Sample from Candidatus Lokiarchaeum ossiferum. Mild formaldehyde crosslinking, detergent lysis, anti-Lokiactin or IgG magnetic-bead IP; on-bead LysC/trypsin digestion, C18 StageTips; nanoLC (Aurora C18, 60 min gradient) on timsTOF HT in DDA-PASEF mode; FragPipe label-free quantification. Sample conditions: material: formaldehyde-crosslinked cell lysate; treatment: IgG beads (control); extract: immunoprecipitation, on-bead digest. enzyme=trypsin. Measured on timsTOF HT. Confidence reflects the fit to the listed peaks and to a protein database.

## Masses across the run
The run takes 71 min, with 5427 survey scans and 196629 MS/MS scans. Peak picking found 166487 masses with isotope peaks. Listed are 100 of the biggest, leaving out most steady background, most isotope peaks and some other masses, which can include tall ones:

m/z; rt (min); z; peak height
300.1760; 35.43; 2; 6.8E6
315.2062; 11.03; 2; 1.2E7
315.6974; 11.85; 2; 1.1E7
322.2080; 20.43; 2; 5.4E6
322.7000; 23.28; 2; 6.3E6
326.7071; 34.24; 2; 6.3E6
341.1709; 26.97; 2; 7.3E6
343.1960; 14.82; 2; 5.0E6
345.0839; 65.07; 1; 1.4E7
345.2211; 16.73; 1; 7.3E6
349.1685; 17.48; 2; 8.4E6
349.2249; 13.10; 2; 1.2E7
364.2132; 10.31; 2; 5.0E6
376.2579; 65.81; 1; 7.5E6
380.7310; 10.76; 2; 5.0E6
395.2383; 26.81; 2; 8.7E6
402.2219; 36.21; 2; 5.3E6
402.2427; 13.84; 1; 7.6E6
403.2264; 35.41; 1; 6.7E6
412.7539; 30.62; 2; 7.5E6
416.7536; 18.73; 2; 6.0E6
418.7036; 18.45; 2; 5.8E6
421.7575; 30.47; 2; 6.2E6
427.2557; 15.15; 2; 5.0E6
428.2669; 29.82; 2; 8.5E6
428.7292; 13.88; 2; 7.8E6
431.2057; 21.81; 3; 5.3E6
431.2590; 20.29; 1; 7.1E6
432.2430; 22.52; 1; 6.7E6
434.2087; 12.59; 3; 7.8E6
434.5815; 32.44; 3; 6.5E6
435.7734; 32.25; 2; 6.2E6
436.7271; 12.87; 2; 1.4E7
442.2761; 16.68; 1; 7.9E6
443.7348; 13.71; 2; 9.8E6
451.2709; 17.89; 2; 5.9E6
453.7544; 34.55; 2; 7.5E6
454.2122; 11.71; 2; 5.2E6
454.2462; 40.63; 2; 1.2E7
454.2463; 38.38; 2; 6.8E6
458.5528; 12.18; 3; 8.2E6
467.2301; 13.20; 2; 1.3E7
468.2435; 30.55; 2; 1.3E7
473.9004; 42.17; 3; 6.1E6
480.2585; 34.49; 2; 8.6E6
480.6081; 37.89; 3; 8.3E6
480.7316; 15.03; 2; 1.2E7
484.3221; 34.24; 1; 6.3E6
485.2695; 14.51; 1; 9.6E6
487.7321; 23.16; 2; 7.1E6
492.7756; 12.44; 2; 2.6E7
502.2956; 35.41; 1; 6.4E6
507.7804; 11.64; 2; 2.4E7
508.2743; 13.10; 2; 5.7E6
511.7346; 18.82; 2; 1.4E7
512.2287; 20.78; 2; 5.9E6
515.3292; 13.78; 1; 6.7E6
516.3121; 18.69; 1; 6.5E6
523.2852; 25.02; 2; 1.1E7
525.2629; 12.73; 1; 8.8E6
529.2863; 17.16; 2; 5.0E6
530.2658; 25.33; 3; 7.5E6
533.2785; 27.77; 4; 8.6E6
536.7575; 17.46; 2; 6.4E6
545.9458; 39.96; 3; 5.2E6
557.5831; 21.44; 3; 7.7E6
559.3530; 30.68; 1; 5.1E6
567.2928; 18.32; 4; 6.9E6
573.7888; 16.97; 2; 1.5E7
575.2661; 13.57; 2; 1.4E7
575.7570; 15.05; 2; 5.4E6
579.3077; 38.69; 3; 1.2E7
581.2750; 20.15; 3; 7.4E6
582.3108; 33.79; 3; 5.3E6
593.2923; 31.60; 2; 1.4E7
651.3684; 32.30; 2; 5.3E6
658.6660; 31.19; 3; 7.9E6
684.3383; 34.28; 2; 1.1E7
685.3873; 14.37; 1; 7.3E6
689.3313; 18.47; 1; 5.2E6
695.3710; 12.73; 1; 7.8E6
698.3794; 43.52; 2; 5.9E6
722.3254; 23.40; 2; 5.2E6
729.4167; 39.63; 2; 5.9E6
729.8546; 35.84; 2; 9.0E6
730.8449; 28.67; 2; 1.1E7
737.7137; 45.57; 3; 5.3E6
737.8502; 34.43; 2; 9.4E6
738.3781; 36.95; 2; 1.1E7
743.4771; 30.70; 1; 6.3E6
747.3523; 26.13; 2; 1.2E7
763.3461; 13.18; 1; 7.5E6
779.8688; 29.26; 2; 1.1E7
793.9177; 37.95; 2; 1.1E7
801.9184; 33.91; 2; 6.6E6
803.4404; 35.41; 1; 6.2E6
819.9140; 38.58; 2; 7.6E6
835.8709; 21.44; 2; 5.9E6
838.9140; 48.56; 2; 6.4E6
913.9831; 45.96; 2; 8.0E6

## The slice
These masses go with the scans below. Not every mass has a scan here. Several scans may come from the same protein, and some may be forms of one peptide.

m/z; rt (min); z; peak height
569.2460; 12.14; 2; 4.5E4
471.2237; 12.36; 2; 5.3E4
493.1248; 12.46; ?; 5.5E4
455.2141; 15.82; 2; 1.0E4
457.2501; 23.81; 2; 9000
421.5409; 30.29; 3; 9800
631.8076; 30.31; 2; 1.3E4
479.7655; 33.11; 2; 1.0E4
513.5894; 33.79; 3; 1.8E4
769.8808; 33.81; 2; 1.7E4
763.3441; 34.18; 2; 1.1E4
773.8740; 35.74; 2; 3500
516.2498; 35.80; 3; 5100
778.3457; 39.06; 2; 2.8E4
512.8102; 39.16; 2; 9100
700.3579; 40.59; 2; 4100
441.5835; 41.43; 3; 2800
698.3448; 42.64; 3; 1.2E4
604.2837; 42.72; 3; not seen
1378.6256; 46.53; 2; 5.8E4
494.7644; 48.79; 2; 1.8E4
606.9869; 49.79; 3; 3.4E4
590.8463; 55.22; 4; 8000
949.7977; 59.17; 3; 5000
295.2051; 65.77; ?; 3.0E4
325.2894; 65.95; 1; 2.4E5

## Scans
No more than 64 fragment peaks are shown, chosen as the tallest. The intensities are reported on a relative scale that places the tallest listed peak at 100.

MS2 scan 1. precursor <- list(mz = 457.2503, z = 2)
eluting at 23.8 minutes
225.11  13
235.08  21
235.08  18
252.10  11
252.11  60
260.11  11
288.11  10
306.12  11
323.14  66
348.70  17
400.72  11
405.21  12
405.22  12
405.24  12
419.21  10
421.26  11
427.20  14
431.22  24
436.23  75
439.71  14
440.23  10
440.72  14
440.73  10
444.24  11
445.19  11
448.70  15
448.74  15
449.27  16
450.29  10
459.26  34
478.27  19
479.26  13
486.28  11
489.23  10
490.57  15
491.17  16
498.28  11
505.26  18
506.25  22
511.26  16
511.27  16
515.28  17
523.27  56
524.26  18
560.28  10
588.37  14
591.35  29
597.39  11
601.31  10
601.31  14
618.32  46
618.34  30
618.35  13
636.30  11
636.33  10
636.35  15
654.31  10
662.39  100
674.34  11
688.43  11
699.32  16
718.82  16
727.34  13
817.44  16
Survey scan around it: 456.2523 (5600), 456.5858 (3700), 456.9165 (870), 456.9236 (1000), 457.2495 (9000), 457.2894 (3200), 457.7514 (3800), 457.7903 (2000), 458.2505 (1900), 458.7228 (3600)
Best match: NHAISIMK (0.99)
Marked peaks:
m/z 478.27: y4
m/z 591.35: y5
m/z 662.39: y6
m/z 252.11: b2
m/z 323.14: b3
m/z 436.23: b4
m/z 523.27: b5
m/z 636.35: b6
m/z 235.08: b2-NH3
m/z 306.12: b3-NH3
m/z 419.21: b4-NH3
m/z 505.26: b5-H2O
m/z 618.34: b6-H2O
m/z 448.74: precursor-NH3^2

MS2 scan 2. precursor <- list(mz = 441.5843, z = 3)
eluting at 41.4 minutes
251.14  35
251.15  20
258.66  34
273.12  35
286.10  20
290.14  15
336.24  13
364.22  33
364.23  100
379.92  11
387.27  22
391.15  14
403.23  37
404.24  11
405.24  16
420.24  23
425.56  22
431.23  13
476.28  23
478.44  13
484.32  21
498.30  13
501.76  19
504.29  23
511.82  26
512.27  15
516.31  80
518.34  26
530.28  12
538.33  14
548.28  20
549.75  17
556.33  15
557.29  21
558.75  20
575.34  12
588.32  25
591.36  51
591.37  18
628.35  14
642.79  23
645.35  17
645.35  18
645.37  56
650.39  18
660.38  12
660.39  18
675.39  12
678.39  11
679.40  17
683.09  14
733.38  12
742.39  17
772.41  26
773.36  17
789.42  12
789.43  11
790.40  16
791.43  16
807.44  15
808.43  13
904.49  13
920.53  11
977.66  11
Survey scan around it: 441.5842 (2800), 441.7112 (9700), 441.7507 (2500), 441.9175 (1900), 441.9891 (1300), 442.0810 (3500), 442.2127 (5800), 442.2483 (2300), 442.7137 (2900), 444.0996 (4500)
Best match: IHLLNSELIDR (0.99)
Marked peaks:
m/z 403.23: y3
m/z 516.31: y4
m/z 258.66: y4^2
m/z 645.35: y5
m/z 251.15: b2
m/z 364.23: b3
m/z 591.36: b5
m/z 678.39: b6
m/z 807.44: b7
m/z 920.53: b8
m/z 273.12: y2-NH3
m/z 498.30: y4-H2O
m/z 660.39: b6-H2O
m/z 789.42: b7-H2O
m/z 790.40: b7-NH3
m/z 336.24: a3
m/z 650.39: a6

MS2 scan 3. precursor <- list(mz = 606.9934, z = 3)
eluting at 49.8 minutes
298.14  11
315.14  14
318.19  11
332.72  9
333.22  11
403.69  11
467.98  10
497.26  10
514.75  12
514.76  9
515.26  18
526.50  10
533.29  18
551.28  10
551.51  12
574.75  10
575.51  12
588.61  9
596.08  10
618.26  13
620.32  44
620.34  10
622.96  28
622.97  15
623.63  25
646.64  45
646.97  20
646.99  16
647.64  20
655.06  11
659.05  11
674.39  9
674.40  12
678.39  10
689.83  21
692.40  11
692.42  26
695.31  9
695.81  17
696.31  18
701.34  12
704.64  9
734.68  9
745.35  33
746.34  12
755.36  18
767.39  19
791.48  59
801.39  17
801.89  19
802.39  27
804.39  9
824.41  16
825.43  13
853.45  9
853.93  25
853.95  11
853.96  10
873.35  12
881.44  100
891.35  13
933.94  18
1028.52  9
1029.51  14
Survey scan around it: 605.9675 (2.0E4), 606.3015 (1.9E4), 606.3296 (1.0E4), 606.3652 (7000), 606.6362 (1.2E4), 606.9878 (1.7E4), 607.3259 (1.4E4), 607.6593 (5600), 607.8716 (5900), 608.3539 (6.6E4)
Best match: IGAIHSIVFGGFSAESVK (0.99)
Marked peaks:
m/z 333.22: y3
m/z 533.29: y5
m/z 620.32: y6
m/z 767.39: y7
m/z 824.41: y8
m/z 881.44: y9
m/z 1028.52: y10
m/z 514.76: y10^2
m/z 853.45: y17^2
m/z 692.42: b7
m/z 791.48: b8
m/z 674.40: b7-H2O
m/z 853.95: y17^2 13C

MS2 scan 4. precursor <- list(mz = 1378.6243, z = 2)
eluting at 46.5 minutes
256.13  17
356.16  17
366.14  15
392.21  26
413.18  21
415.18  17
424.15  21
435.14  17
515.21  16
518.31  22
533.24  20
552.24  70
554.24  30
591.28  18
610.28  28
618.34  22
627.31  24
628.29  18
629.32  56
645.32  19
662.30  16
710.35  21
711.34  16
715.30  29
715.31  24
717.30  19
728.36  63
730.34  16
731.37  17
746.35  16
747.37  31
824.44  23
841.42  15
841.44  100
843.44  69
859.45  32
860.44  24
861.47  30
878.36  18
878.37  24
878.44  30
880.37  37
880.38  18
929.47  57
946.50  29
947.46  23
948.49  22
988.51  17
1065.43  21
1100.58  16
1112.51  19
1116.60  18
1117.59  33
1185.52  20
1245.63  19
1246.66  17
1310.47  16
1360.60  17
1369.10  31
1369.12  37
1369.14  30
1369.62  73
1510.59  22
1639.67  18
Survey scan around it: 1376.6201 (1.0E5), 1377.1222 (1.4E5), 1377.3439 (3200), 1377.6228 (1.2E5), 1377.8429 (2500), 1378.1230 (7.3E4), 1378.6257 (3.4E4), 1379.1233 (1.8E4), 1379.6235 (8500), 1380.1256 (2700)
Best match: none found

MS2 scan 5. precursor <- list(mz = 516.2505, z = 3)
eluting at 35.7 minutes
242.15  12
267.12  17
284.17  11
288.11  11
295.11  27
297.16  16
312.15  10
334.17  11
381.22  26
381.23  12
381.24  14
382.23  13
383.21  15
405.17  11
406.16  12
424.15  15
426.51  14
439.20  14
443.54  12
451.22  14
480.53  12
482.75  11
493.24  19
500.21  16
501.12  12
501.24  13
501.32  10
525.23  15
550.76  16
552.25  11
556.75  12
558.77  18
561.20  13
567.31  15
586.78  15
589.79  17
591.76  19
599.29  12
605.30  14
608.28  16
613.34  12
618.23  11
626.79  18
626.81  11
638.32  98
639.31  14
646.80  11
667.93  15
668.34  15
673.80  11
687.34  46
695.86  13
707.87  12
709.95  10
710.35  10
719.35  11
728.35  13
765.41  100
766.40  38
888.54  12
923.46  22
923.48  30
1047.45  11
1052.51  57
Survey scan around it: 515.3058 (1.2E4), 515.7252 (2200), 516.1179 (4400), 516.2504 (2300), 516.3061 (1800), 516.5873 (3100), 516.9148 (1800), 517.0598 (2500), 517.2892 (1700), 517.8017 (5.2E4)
Best match: TVMYEGTPTWPHK (0.99)
Marked peaks:
m/z 284.17: y2
m/z 381.23: y3
m/z 567.31: y4
m/z 668.34: y5
m/z 765.41: y6
m/z 383.21: y6^2
m/z 923.48: y8
m/z 1052.51: y9
m/z 608.28: y10^2
m/z 599.29: y10-H2O^2
m/z 424.15: internal MYE

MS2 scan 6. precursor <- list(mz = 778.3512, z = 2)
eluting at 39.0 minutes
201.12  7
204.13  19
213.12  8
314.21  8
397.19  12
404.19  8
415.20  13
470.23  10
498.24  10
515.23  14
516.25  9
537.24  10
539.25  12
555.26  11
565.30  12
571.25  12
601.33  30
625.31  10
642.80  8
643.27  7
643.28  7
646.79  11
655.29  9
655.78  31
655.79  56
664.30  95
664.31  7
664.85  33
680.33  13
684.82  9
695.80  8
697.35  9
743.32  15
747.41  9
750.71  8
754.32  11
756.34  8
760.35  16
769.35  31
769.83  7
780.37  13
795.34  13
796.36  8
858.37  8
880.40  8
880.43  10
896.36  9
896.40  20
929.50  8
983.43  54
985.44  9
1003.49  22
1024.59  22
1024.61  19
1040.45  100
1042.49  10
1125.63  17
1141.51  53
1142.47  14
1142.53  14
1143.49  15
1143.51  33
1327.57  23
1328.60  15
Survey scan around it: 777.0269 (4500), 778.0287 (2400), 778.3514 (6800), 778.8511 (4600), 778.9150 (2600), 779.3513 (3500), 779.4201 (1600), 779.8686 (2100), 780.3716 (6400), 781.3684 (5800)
Best match: EVWTGSTDDDFVGK (0.99)
Marked peaks:
m/z 204.13: y2
m/z 565.30: y5
m/z 680.33: y6
m/z 795.34: y7
m/z 896.40: y8
m/z 983.43: y9
m/z 1040.45: y10
m/z 1141.51: y11
m/z 571.25: y11^2
m/z 1327.57: y12
m/z 664.30: y12^2
m/z 415.20: b3
m/z 516.25: b4
m/z 655.29: y12-H2O^2
m/z 655.78: y12-NH3^2
m/z 397.19: b3-H2O
m/z 498.24: b4-H2O
m/z 555.26: b5-H2O
m/z 743.32: b7-H2O
m/z 858.37: b8-H2O
m/z 769.35: precursor-H2O^2
m/z 769.83: precursor-NH3^2

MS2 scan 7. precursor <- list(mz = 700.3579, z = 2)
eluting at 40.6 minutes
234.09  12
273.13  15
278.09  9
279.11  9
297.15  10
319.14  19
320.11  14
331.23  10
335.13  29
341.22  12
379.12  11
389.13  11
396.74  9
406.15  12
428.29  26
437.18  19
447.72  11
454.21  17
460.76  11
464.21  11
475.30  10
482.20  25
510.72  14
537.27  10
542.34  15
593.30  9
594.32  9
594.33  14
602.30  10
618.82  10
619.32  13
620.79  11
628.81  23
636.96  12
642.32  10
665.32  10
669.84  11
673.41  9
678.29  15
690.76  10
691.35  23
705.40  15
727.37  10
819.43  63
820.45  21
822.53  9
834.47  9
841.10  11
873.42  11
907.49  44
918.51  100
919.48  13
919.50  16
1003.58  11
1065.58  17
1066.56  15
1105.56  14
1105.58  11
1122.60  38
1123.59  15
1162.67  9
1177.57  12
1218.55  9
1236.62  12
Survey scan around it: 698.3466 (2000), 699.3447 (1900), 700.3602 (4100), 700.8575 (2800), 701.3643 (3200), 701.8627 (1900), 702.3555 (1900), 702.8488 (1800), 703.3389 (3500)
Best match: unidentified

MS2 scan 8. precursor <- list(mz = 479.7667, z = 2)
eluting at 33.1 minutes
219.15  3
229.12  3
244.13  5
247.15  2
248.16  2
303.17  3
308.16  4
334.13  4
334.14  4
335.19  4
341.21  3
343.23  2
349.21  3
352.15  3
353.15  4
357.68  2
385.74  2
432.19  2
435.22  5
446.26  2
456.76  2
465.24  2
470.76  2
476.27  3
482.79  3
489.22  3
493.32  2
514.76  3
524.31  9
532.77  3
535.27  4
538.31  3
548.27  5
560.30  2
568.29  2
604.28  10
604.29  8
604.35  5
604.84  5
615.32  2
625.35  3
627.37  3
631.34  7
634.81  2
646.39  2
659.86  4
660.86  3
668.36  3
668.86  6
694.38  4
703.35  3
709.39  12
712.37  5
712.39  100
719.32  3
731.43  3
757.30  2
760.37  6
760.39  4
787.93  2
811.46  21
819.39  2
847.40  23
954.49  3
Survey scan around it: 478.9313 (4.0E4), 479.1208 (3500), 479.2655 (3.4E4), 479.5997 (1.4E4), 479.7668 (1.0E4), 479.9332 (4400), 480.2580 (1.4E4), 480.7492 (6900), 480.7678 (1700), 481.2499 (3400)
Best match: FVSTYLTK (0.98)
Marked peaks:
m/z 248.16: y2
m/z 524.31: y4
m/z 625.35: y5
m/z 712.39: y6
m/z 811.46: y7
m/z 247.15: b2
m/z 435.22: b4
m/z 343.23: y3-H2O
m/z 694.38: y6-H2O
m/z 470.76: precursor-H2O^2
m/z 334.14: internal STY-H2O
m/z 352.15: internal STY
m/z 465.24: internal STYL

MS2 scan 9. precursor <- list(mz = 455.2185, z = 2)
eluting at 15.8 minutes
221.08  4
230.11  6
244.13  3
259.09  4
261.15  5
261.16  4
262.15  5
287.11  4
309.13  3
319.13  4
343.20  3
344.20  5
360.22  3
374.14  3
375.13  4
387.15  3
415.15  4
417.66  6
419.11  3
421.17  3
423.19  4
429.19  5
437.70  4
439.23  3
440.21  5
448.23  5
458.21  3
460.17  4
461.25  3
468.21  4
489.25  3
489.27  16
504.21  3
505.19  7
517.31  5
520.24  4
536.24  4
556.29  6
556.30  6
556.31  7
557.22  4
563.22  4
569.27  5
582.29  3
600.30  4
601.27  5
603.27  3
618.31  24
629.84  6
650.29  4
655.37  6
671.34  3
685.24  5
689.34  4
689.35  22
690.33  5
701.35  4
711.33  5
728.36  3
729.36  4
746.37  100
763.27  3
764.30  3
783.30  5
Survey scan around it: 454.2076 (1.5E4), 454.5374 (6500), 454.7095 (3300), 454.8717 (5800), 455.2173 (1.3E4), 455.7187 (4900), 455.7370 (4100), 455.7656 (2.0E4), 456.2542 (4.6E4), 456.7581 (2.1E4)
Best match: YGAEEVNK (0.99)
Marked peaks:
m/z 261.16: y2
m/z 360.22: y3
m/z 489.27: y4
m/z 618.31: y5
m/z 689.35: y6
m/z 746.37: y7
m/z 421.17: b4
m/z 244.13: y2-NH3
m/z 343.20: y3-NH3
m/z 600.30: y5-H2O
m/z 601.27: y5-NH3
m/z 671.34: y6-H2O
m/z 728.36: y7-H2O
m/z 387.15: internal GAEE

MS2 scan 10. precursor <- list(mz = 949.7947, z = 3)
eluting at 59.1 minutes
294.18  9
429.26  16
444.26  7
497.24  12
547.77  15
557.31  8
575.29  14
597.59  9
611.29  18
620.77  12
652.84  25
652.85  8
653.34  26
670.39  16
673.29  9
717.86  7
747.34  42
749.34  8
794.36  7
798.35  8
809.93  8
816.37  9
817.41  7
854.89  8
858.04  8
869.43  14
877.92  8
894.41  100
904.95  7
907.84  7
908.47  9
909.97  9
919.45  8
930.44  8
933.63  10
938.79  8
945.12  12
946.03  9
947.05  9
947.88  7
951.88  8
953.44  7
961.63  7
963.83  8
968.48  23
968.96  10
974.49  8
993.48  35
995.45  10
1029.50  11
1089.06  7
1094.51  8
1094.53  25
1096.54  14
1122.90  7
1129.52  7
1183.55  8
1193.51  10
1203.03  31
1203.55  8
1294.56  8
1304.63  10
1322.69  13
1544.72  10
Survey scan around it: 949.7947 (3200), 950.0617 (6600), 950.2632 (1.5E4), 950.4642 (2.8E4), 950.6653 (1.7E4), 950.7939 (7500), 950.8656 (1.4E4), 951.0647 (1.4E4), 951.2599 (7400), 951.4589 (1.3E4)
Best match: VVPNFINQC[Carbamidomethyl]LNDEPITVFGDGNQTR (0.90)
Marked peaks:
m/z 575.29: y5
m/z 747.34: y7
m/z 894.41: y8
m/z 993.48: y9
m/z 497.24: y9^2
m/z 1094.53: y10
m/z 547.77: y10^2
m/z 652.84: y12^2
m/z 557.31: b5
m/z 670.39: b6
m/z 673.29: y6-NH3
m/z 653.34: y12^2 13C

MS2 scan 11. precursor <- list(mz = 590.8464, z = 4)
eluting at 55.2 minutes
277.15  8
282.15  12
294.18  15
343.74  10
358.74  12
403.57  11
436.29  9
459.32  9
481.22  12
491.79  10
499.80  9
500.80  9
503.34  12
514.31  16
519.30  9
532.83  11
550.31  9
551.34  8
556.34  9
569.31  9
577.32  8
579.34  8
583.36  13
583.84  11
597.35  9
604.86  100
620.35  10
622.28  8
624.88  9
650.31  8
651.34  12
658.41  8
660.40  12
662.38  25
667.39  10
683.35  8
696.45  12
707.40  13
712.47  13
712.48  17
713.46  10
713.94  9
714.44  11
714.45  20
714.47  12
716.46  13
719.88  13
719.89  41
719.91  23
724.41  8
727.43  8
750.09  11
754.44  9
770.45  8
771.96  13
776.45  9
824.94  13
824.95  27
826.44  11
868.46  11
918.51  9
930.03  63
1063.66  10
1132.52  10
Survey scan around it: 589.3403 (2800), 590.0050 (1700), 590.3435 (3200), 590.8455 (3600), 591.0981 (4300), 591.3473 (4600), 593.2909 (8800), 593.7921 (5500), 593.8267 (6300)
Best match: IIFKPLPIDDPILRQPDLTR (0.90)
Marked peaks:
m/z 499.80: y8^2
m/z 556.34: y9^2
m/z 604.86: y10^2
m/z 403.57: y10^3
m/z 662.38: y11^2
m/z 719.89: y12^2
m/z 824.95: y14^2
m/z 550.31: y14^3
m/z 930.03: y16^2
m/z 620.35: y16^3
m/z 712.48: b6
m/z 868.46: y7-NH3

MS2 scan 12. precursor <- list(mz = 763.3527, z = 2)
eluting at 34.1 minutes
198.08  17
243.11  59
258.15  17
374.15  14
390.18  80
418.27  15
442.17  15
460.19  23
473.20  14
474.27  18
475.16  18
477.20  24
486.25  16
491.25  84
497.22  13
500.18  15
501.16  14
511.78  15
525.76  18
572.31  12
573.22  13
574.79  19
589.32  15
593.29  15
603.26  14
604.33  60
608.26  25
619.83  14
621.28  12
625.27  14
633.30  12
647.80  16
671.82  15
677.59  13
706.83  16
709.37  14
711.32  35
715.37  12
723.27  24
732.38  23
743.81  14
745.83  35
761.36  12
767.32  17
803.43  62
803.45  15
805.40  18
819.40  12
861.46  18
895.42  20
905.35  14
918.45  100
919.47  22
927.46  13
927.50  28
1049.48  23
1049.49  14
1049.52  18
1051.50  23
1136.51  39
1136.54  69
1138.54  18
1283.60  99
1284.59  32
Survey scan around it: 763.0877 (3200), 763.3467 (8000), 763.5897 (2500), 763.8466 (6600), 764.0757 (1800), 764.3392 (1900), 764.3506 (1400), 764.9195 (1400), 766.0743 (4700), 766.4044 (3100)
Best match: NQFSMDAQIDTQK (0.99)
Marked peaks:
m/z 491.25: y4
m/z 604.33: y5
m/z 732.38: y6
m/z 803.43: y7
m/z 918.45: y8
m/z 1049.49: y9
m/z 1136.54: y10
m/z 1283.60: y11
m/z 243.11: b2
m/z 390.18: b3
m/z 477.20: b4
m/z 608.26: b5
m/z 723.27: b6
m/z 258.15: y2-NH3
m/z 715.37: y6-NH3
m/z 633.30: y11-H2O^2
m/z 460.19: b4-NH3
m/z 905.35: b8-NH3

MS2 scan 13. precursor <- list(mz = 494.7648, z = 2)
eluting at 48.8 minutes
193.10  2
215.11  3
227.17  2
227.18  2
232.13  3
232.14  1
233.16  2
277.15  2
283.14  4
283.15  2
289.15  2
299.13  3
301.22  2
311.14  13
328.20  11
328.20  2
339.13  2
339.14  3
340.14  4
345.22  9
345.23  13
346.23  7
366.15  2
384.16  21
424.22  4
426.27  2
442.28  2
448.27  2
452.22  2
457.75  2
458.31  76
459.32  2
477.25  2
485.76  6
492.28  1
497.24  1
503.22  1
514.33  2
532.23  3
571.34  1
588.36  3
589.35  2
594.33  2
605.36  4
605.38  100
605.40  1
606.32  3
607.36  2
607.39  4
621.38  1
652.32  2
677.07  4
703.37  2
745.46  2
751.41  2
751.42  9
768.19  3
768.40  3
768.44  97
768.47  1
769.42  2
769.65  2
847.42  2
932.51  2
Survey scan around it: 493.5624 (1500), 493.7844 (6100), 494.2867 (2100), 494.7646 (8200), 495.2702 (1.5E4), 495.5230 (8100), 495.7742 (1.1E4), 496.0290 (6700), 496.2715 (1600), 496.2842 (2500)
Best match: GYYFILGR (0.99)
Marked peaks:
m/z 232.14: y2
m/z 345.23: y3
m/z 458.31: y4
m/z 605.38: y5
m/z 768.44: y6
m/z 384.16: b3
m/z 215.11: y2-NH3
m/z 328.20: y3-NH3
m/z 751.42: y6-NH3
m/z 457.75: y7-NH3^2
m/z 193.10: a2
m/z 485.76: precursor-H2O^2
m/z 227.18: internal IL
m/z 424.22: internal YFI

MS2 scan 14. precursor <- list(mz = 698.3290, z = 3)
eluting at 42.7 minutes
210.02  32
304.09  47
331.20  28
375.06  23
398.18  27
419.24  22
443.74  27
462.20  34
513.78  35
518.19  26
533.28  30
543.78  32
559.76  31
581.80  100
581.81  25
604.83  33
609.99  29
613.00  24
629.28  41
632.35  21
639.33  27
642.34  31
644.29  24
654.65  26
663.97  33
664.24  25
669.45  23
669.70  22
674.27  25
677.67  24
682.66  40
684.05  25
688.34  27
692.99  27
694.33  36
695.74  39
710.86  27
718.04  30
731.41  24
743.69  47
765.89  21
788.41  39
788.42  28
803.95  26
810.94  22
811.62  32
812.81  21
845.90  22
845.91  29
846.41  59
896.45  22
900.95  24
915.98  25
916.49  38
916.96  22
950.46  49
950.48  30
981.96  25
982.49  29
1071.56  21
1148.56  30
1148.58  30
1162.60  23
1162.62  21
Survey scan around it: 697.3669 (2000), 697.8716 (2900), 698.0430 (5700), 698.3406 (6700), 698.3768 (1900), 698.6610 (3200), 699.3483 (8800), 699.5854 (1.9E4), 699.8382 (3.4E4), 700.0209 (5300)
Best match: MGDVDANIDPPSHNWLPSK (0.90)
Marked peaks:
m/z 331.20: y3
m/z 533.28: y9^2
m/z 1162.60: y10
m/z 581.80: y10^2
m/z 639.33: y11^2
m/z 788.41: y14^2
m/z 845.91: y15^2
m/z 654.65: y18^3
m/z 304.09: b3
m/z 518.19: b5
m/z 950.48: y8-H2O

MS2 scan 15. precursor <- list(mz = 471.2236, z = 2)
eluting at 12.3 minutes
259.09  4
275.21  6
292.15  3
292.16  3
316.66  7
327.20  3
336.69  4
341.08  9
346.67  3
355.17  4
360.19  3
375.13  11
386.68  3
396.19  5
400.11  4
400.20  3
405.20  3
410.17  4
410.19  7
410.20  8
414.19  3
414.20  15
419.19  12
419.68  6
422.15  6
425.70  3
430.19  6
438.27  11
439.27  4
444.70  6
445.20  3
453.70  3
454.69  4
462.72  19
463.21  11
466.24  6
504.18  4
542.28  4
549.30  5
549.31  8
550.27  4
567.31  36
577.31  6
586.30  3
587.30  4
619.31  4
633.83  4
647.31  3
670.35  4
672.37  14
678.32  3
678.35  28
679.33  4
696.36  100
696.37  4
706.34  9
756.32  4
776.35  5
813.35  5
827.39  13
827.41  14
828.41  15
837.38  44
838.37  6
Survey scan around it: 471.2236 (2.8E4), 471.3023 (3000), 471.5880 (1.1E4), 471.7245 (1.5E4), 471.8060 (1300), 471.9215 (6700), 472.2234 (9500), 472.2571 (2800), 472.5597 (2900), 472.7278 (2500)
Best match: NMEEYKK (0.99)
Marked peaks:
m/z 275.21: y2
m/z 438.27: y3
m/z 567.31: y4
m/z 696.36: y5
m/z 827.39: y6
m/z 414.20: y6^2
m/z 504.18: b4
m/z 549.30: y4-H2O
m/z 678.35: y5-H2O
m/z 679.33: y5-NH3
m/z 405.20: y6-H2O^2
m/z 462.72: precursor-NH3^2
m/z 259.09: internal EE

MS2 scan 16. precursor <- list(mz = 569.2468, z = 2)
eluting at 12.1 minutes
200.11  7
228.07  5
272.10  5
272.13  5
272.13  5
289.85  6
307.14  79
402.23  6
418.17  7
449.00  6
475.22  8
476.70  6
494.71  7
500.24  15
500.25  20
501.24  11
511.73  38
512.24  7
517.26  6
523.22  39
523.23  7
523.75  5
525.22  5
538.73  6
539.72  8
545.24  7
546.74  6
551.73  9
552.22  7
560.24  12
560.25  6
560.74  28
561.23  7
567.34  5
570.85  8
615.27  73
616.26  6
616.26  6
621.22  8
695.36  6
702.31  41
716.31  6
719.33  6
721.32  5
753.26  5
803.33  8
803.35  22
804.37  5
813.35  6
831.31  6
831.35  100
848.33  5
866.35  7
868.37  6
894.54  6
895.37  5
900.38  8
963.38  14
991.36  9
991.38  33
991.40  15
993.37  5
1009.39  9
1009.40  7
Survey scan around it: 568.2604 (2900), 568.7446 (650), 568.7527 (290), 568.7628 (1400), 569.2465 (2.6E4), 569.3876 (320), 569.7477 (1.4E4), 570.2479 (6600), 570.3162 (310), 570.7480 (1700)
Best match: DRIDDSEC[Carbamidomethyl]K (0.99)
Marked peaks:
m/z 307.14: y2
m/z 523.22: y4
m/z 753.26: y6
m/z 866.35: y7
m/z 511.73: y8^2
m/z 272.13: b2
m/z 500.24: b4
m/z 615.27: b5
m/z 702.31: b6
m/z 831.35: b7
m/z 991.38: b8
m/z 621.22: y5-NH3
m/z 813.35: b7-H2O
m/z 803.35: a7
m/z 963.38: a8
m/z 560.24: precursor-H2O^2
m/z 560.74: precursor-NH3^2

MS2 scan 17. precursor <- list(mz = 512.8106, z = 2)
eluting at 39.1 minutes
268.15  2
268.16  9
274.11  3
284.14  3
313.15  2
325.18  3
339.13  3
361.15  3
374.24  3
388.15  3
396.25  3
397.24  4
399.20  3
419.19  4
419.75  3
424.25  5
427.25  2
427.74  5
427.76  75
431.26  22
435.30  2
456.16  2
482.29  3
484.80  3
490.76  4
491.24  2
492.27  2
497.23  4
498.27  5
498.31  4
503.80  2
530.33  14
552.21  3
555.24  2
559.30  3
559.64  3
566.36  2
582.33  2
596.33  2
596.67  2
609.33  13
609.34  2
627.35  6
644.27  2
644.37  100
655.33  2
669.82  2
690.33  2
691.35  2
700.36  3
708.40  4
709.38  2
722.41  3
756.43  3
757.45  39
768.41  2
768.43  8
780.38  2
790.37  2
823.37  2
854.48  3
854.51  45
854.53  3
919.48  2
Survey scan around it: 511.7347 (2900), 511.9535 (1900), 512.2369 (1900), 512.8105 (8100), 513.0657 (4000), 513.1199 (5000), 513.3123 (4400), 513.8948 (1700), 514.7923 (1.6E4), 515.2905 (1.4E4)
Best match: GLPINVGQVK (0.99)
Marked peaks:
m/z 374.24: y3
m/z 431.26: y4
m/z 530.33: y5
m/z 644.37: y6
m/z 757.45: y7
m/z 854.51: y8
m/z 427.76: y8^2
m/z 268.16: b3
m/z 627.35: y6-NH3
m/z 325.18: internal PIN
m/z 424.25: internal PINV

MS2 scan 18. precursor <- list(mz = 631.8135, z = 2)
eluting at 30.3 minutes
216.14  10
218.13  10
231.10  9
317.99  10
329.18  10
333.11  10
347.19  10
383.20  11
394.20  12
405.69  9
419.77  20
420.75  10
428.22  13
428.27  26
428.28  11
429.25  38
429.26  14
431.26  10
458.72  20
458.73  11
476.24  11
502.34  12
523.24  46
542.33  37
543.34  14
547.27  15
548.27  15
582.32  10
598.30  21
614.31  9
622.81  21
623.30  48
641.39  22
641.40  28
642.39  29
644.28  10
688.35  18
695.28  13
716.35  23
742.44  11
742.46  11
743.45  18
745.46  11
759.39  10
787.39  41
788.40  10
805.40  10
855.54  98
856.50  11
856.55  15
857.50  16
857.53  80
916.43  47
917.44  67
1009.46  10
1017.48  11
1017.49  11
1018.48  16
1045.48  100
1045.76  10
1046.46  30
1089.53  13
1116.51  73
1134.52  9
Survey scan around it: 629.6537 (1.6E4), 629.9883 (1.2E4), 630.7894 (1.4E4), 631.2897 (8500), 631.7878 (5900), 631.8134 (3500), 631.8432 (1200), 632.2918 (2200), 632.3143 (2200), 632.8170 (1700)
Best match: PREFWAEEAK (0.99)
Marked peaks:
m/z 347.19: y3
m/z 476.24: y4
m/z 547.27: y5
m/z 1009.46: y8
m/z 383.20: b3
m/z 716.35: b5
m/z 787.39: b6
m/z 394.20: b6^2
m/z 916.43: b7
m/z 458.72: b7^2
m/z 1045.48: b8
m/z 523.24: b8^2
m/z 1116.51: b9
m/z 329.18: y3-H2O
m/z 688.35: a5
m/z 759.39: a6
m/z 1017.48: a8
m/z 622.81: precursor-H2O^2
m/z 623.30: precursor-NH3^2

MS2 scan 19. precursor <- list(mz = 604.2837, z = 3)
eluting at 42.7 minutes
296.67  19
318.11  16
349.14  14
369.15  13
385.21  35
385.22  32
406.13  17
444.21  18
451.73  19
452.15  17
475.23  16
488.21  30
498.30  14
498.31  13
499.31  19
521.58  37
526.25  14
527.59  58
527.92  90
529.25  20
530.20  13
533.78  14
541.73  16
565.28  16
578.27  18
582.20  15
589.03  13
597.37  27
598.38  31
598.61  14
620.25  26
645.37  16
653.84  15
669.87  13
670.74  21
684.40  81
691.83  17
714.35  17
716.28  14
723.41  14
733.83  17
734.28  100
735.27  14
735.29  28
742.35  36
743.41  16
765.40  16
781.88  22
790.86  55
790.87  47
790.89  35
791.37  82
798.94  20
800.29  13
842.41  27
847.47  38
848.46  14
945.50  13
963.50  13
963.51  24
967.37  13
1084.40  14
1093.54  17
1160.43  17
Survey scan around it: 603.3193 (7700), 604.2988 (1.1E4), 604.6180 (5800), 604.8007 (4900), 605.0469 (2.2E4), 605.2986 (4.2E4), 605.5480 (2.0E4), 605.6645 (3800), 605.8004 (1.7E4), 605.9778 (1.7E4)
Best match: ETPGFGEMDYSVIHTK (0.99)
Marked peaks:
m/z 385.22: y3
m/z 498.30: y4
m/z 597.37: y5
m/z 684.40: y6
m/z 847.47: y7
m/z 1093.54: y9
m/z 742.35: y13^2
m/z 790.87: y14^2
m/z 527.59: y14^3
m/z 733.83: y13-NH3^2
m/z 781.88: y14-H2O^2
m/z 598.61: precursor-NH3^3
m/z 488.21: internal PGFGE
m/z 527.92: y14^3 13C
m/z 791.37: y14^2 13C

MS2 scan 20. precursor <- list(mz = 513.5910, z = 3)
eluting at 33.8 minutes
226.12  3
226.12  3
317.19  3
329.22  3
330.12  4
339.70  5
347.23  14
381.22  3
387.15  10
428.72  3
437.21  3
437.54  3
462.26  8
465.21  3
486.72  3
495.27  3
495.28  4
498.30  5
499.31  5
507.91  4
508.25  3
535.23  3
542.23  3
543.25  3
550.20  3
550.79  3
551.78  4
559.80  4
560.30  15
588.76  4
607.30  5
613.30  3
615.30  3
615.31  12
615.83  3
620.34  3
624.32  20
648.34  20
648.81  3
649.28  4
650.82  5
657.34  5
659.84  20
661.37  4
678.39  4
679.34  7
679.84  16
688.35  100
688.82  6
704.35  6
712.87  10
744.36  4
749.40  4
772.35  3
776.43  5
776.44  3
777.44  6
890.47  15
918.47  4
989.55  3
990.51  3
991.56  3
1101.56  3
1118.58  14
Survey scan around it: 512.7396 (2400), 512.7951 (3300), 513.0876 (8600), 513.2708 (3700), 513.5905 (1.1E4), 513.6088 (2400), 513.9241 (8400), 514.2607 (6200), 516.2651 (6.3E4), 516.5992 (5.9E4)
Against scan 9, this peptide measures about 629.33 Da heavier. Moved by the same mass: scan 9's y2 to 890.47 (y7 here), y3 to 989.55 (y8 here), y4 to 1118.58 (y9 here).
Best match: YGAEEVNKWDLSK (0.99)
Marked peaks:
m/z 347.23: y3
m/z 462.26: y4
m/z 648.34: y5
m/z 776.43: y6
m/z 890.47: y7
m/z 989.55: y8
m/z 495.28: y8^2
m/z 1118.58: y9
m/z 559.80: y9^2
m/z 624.32: y10^2
m/z 659.84: y11^2
m/z 688.35: y12^2
m/z 649.28: b6
m/z 329.22: y3-H2O
m/z 1101.56: y9-NH3
m/z 550.79: y9-H2O^2
m/z 615.31: y10-H2O^2
m/z 650.82: y11-H2O^2
m/z 679.34: y12-H2O^2
m/z 679.84: y12-NH3^2
m/z 437.21: b8-H2O^2
m/z 507.91: precursor-NH3^3
m/z 387.15: internal GAEE

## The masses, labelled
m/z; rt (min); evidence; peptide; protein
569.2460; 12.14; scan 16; DRIDDSEC[Carbamidomethyl]K; Acetate--CoA ligase (A0ABY6HZQ2)
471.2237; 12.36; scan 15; NMEEYKK; Acetate--CoA ligase (A0ABY6HZQ2)
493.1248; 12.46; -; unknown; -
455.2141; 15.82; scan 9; YGAEEVNK; Acetate--CoA ligase (A0ABY6HZQ2)
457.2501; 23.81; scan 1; NHAISIMK; GDP-L-fucose synthase (A0ABY6HWA6)
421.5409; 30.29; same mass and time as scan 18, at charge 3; PREFWAEEAK; Acetate--CoA ligase (A0ABY6HZQ2)
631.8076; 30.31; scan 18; PREFWAEEAK; Acetate--CoA ligase (A0ABY6HZQ2)
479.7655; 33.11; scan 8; FVSTYLTK; Acetate--CoA ligase (A0ABY6HZQ2)
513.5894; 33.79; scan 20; YGAEEVNKWDLSK; Acetate--CoA ligase (A0ABY6HZQ2)
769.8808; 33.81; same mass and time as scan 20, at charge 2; YGAEEVNKWDLSK; Acetate--CoA ligase (A0ABY6HZQ2)
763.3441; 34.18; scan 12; NQFSMDAQIDTQK; Uncharacterized protein (A0ABY6HVQ4)
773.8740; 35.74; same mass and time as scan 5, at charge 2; TVMYEGTPTWPHK; Acetate--CoA ligase (A0ABY6HZQ2)
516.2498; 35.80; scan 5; TVMYEGTPTWPHK; Acetate--CoA ligase (A0ABY6HZQ2)
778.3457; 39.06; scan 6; EVWTGSTDDDFVGK; Acetate--CoA ligase (A0ABY6HZQ2)
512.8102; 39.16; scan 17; GLPINVGQVK; GDP-L-fucose synthase (A0ABY6HWA6)
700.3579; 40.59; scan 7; unknown; -
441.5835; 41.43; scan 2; IHLLNSELIDR; Uncharacterized protein (A0ABY6HTD0)
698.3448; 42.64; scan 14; MGDVDANIDPPSHNWLPSK; Uncharacterized protein (A0ABY6HVQ4)
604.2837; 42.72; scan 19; ETPGFGEMDYSVIHTK; GTP-binding protein (A0ABY6HM06)
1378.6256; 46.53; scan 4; unknown; -
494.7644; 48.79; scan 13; GYYFILGR; Acetate--CoA ligase (A0ABY6HZQ2)
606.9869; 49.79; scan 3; IGAIHSIVFGGFSAESVK; Acetate--CoA ligase (A0ABY6HZQ2)
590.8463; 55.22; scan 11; IIFKPLPIDDPILRQPDLTR; GDP-L-fucose synthase (A0ABY6HWA6)
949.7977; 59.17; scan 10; VVPNFINQC[Carbamidomethyl]LNDEPITVFGDGNQTR; GDP-L-fucose synthase (A0ABY6HWA6)
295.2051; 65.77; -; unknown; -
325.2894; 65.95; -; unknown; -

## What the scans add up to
- Scans 1, 10, 11 and 17: 4 peptides of GDP-L-fucose synthase (NEF87_003990, A0ABY6HWA6). These scans cover residues 121-128, 228-252, 275-284 and 305-324 of its 353 residues.
- Scans 3, 5, 6, 8, 9, 13, 15, 16, 18 and 20: 10 peptides of Acetate--CoA ligase (NEF87_005086, A0ABY6HZQ2). These scans cover residues 26-32, 41-50, 60-73, 160-186, 340-352, 380-392, 505-512 and 529-536 of its 672 residues.
- Scans 12 and 14: 2 peptides of Uncharacterized protein (NEF87_003893, A0ABY6HVQ4). These scans cover residues 163-175 and 241-259 of its 332 residues.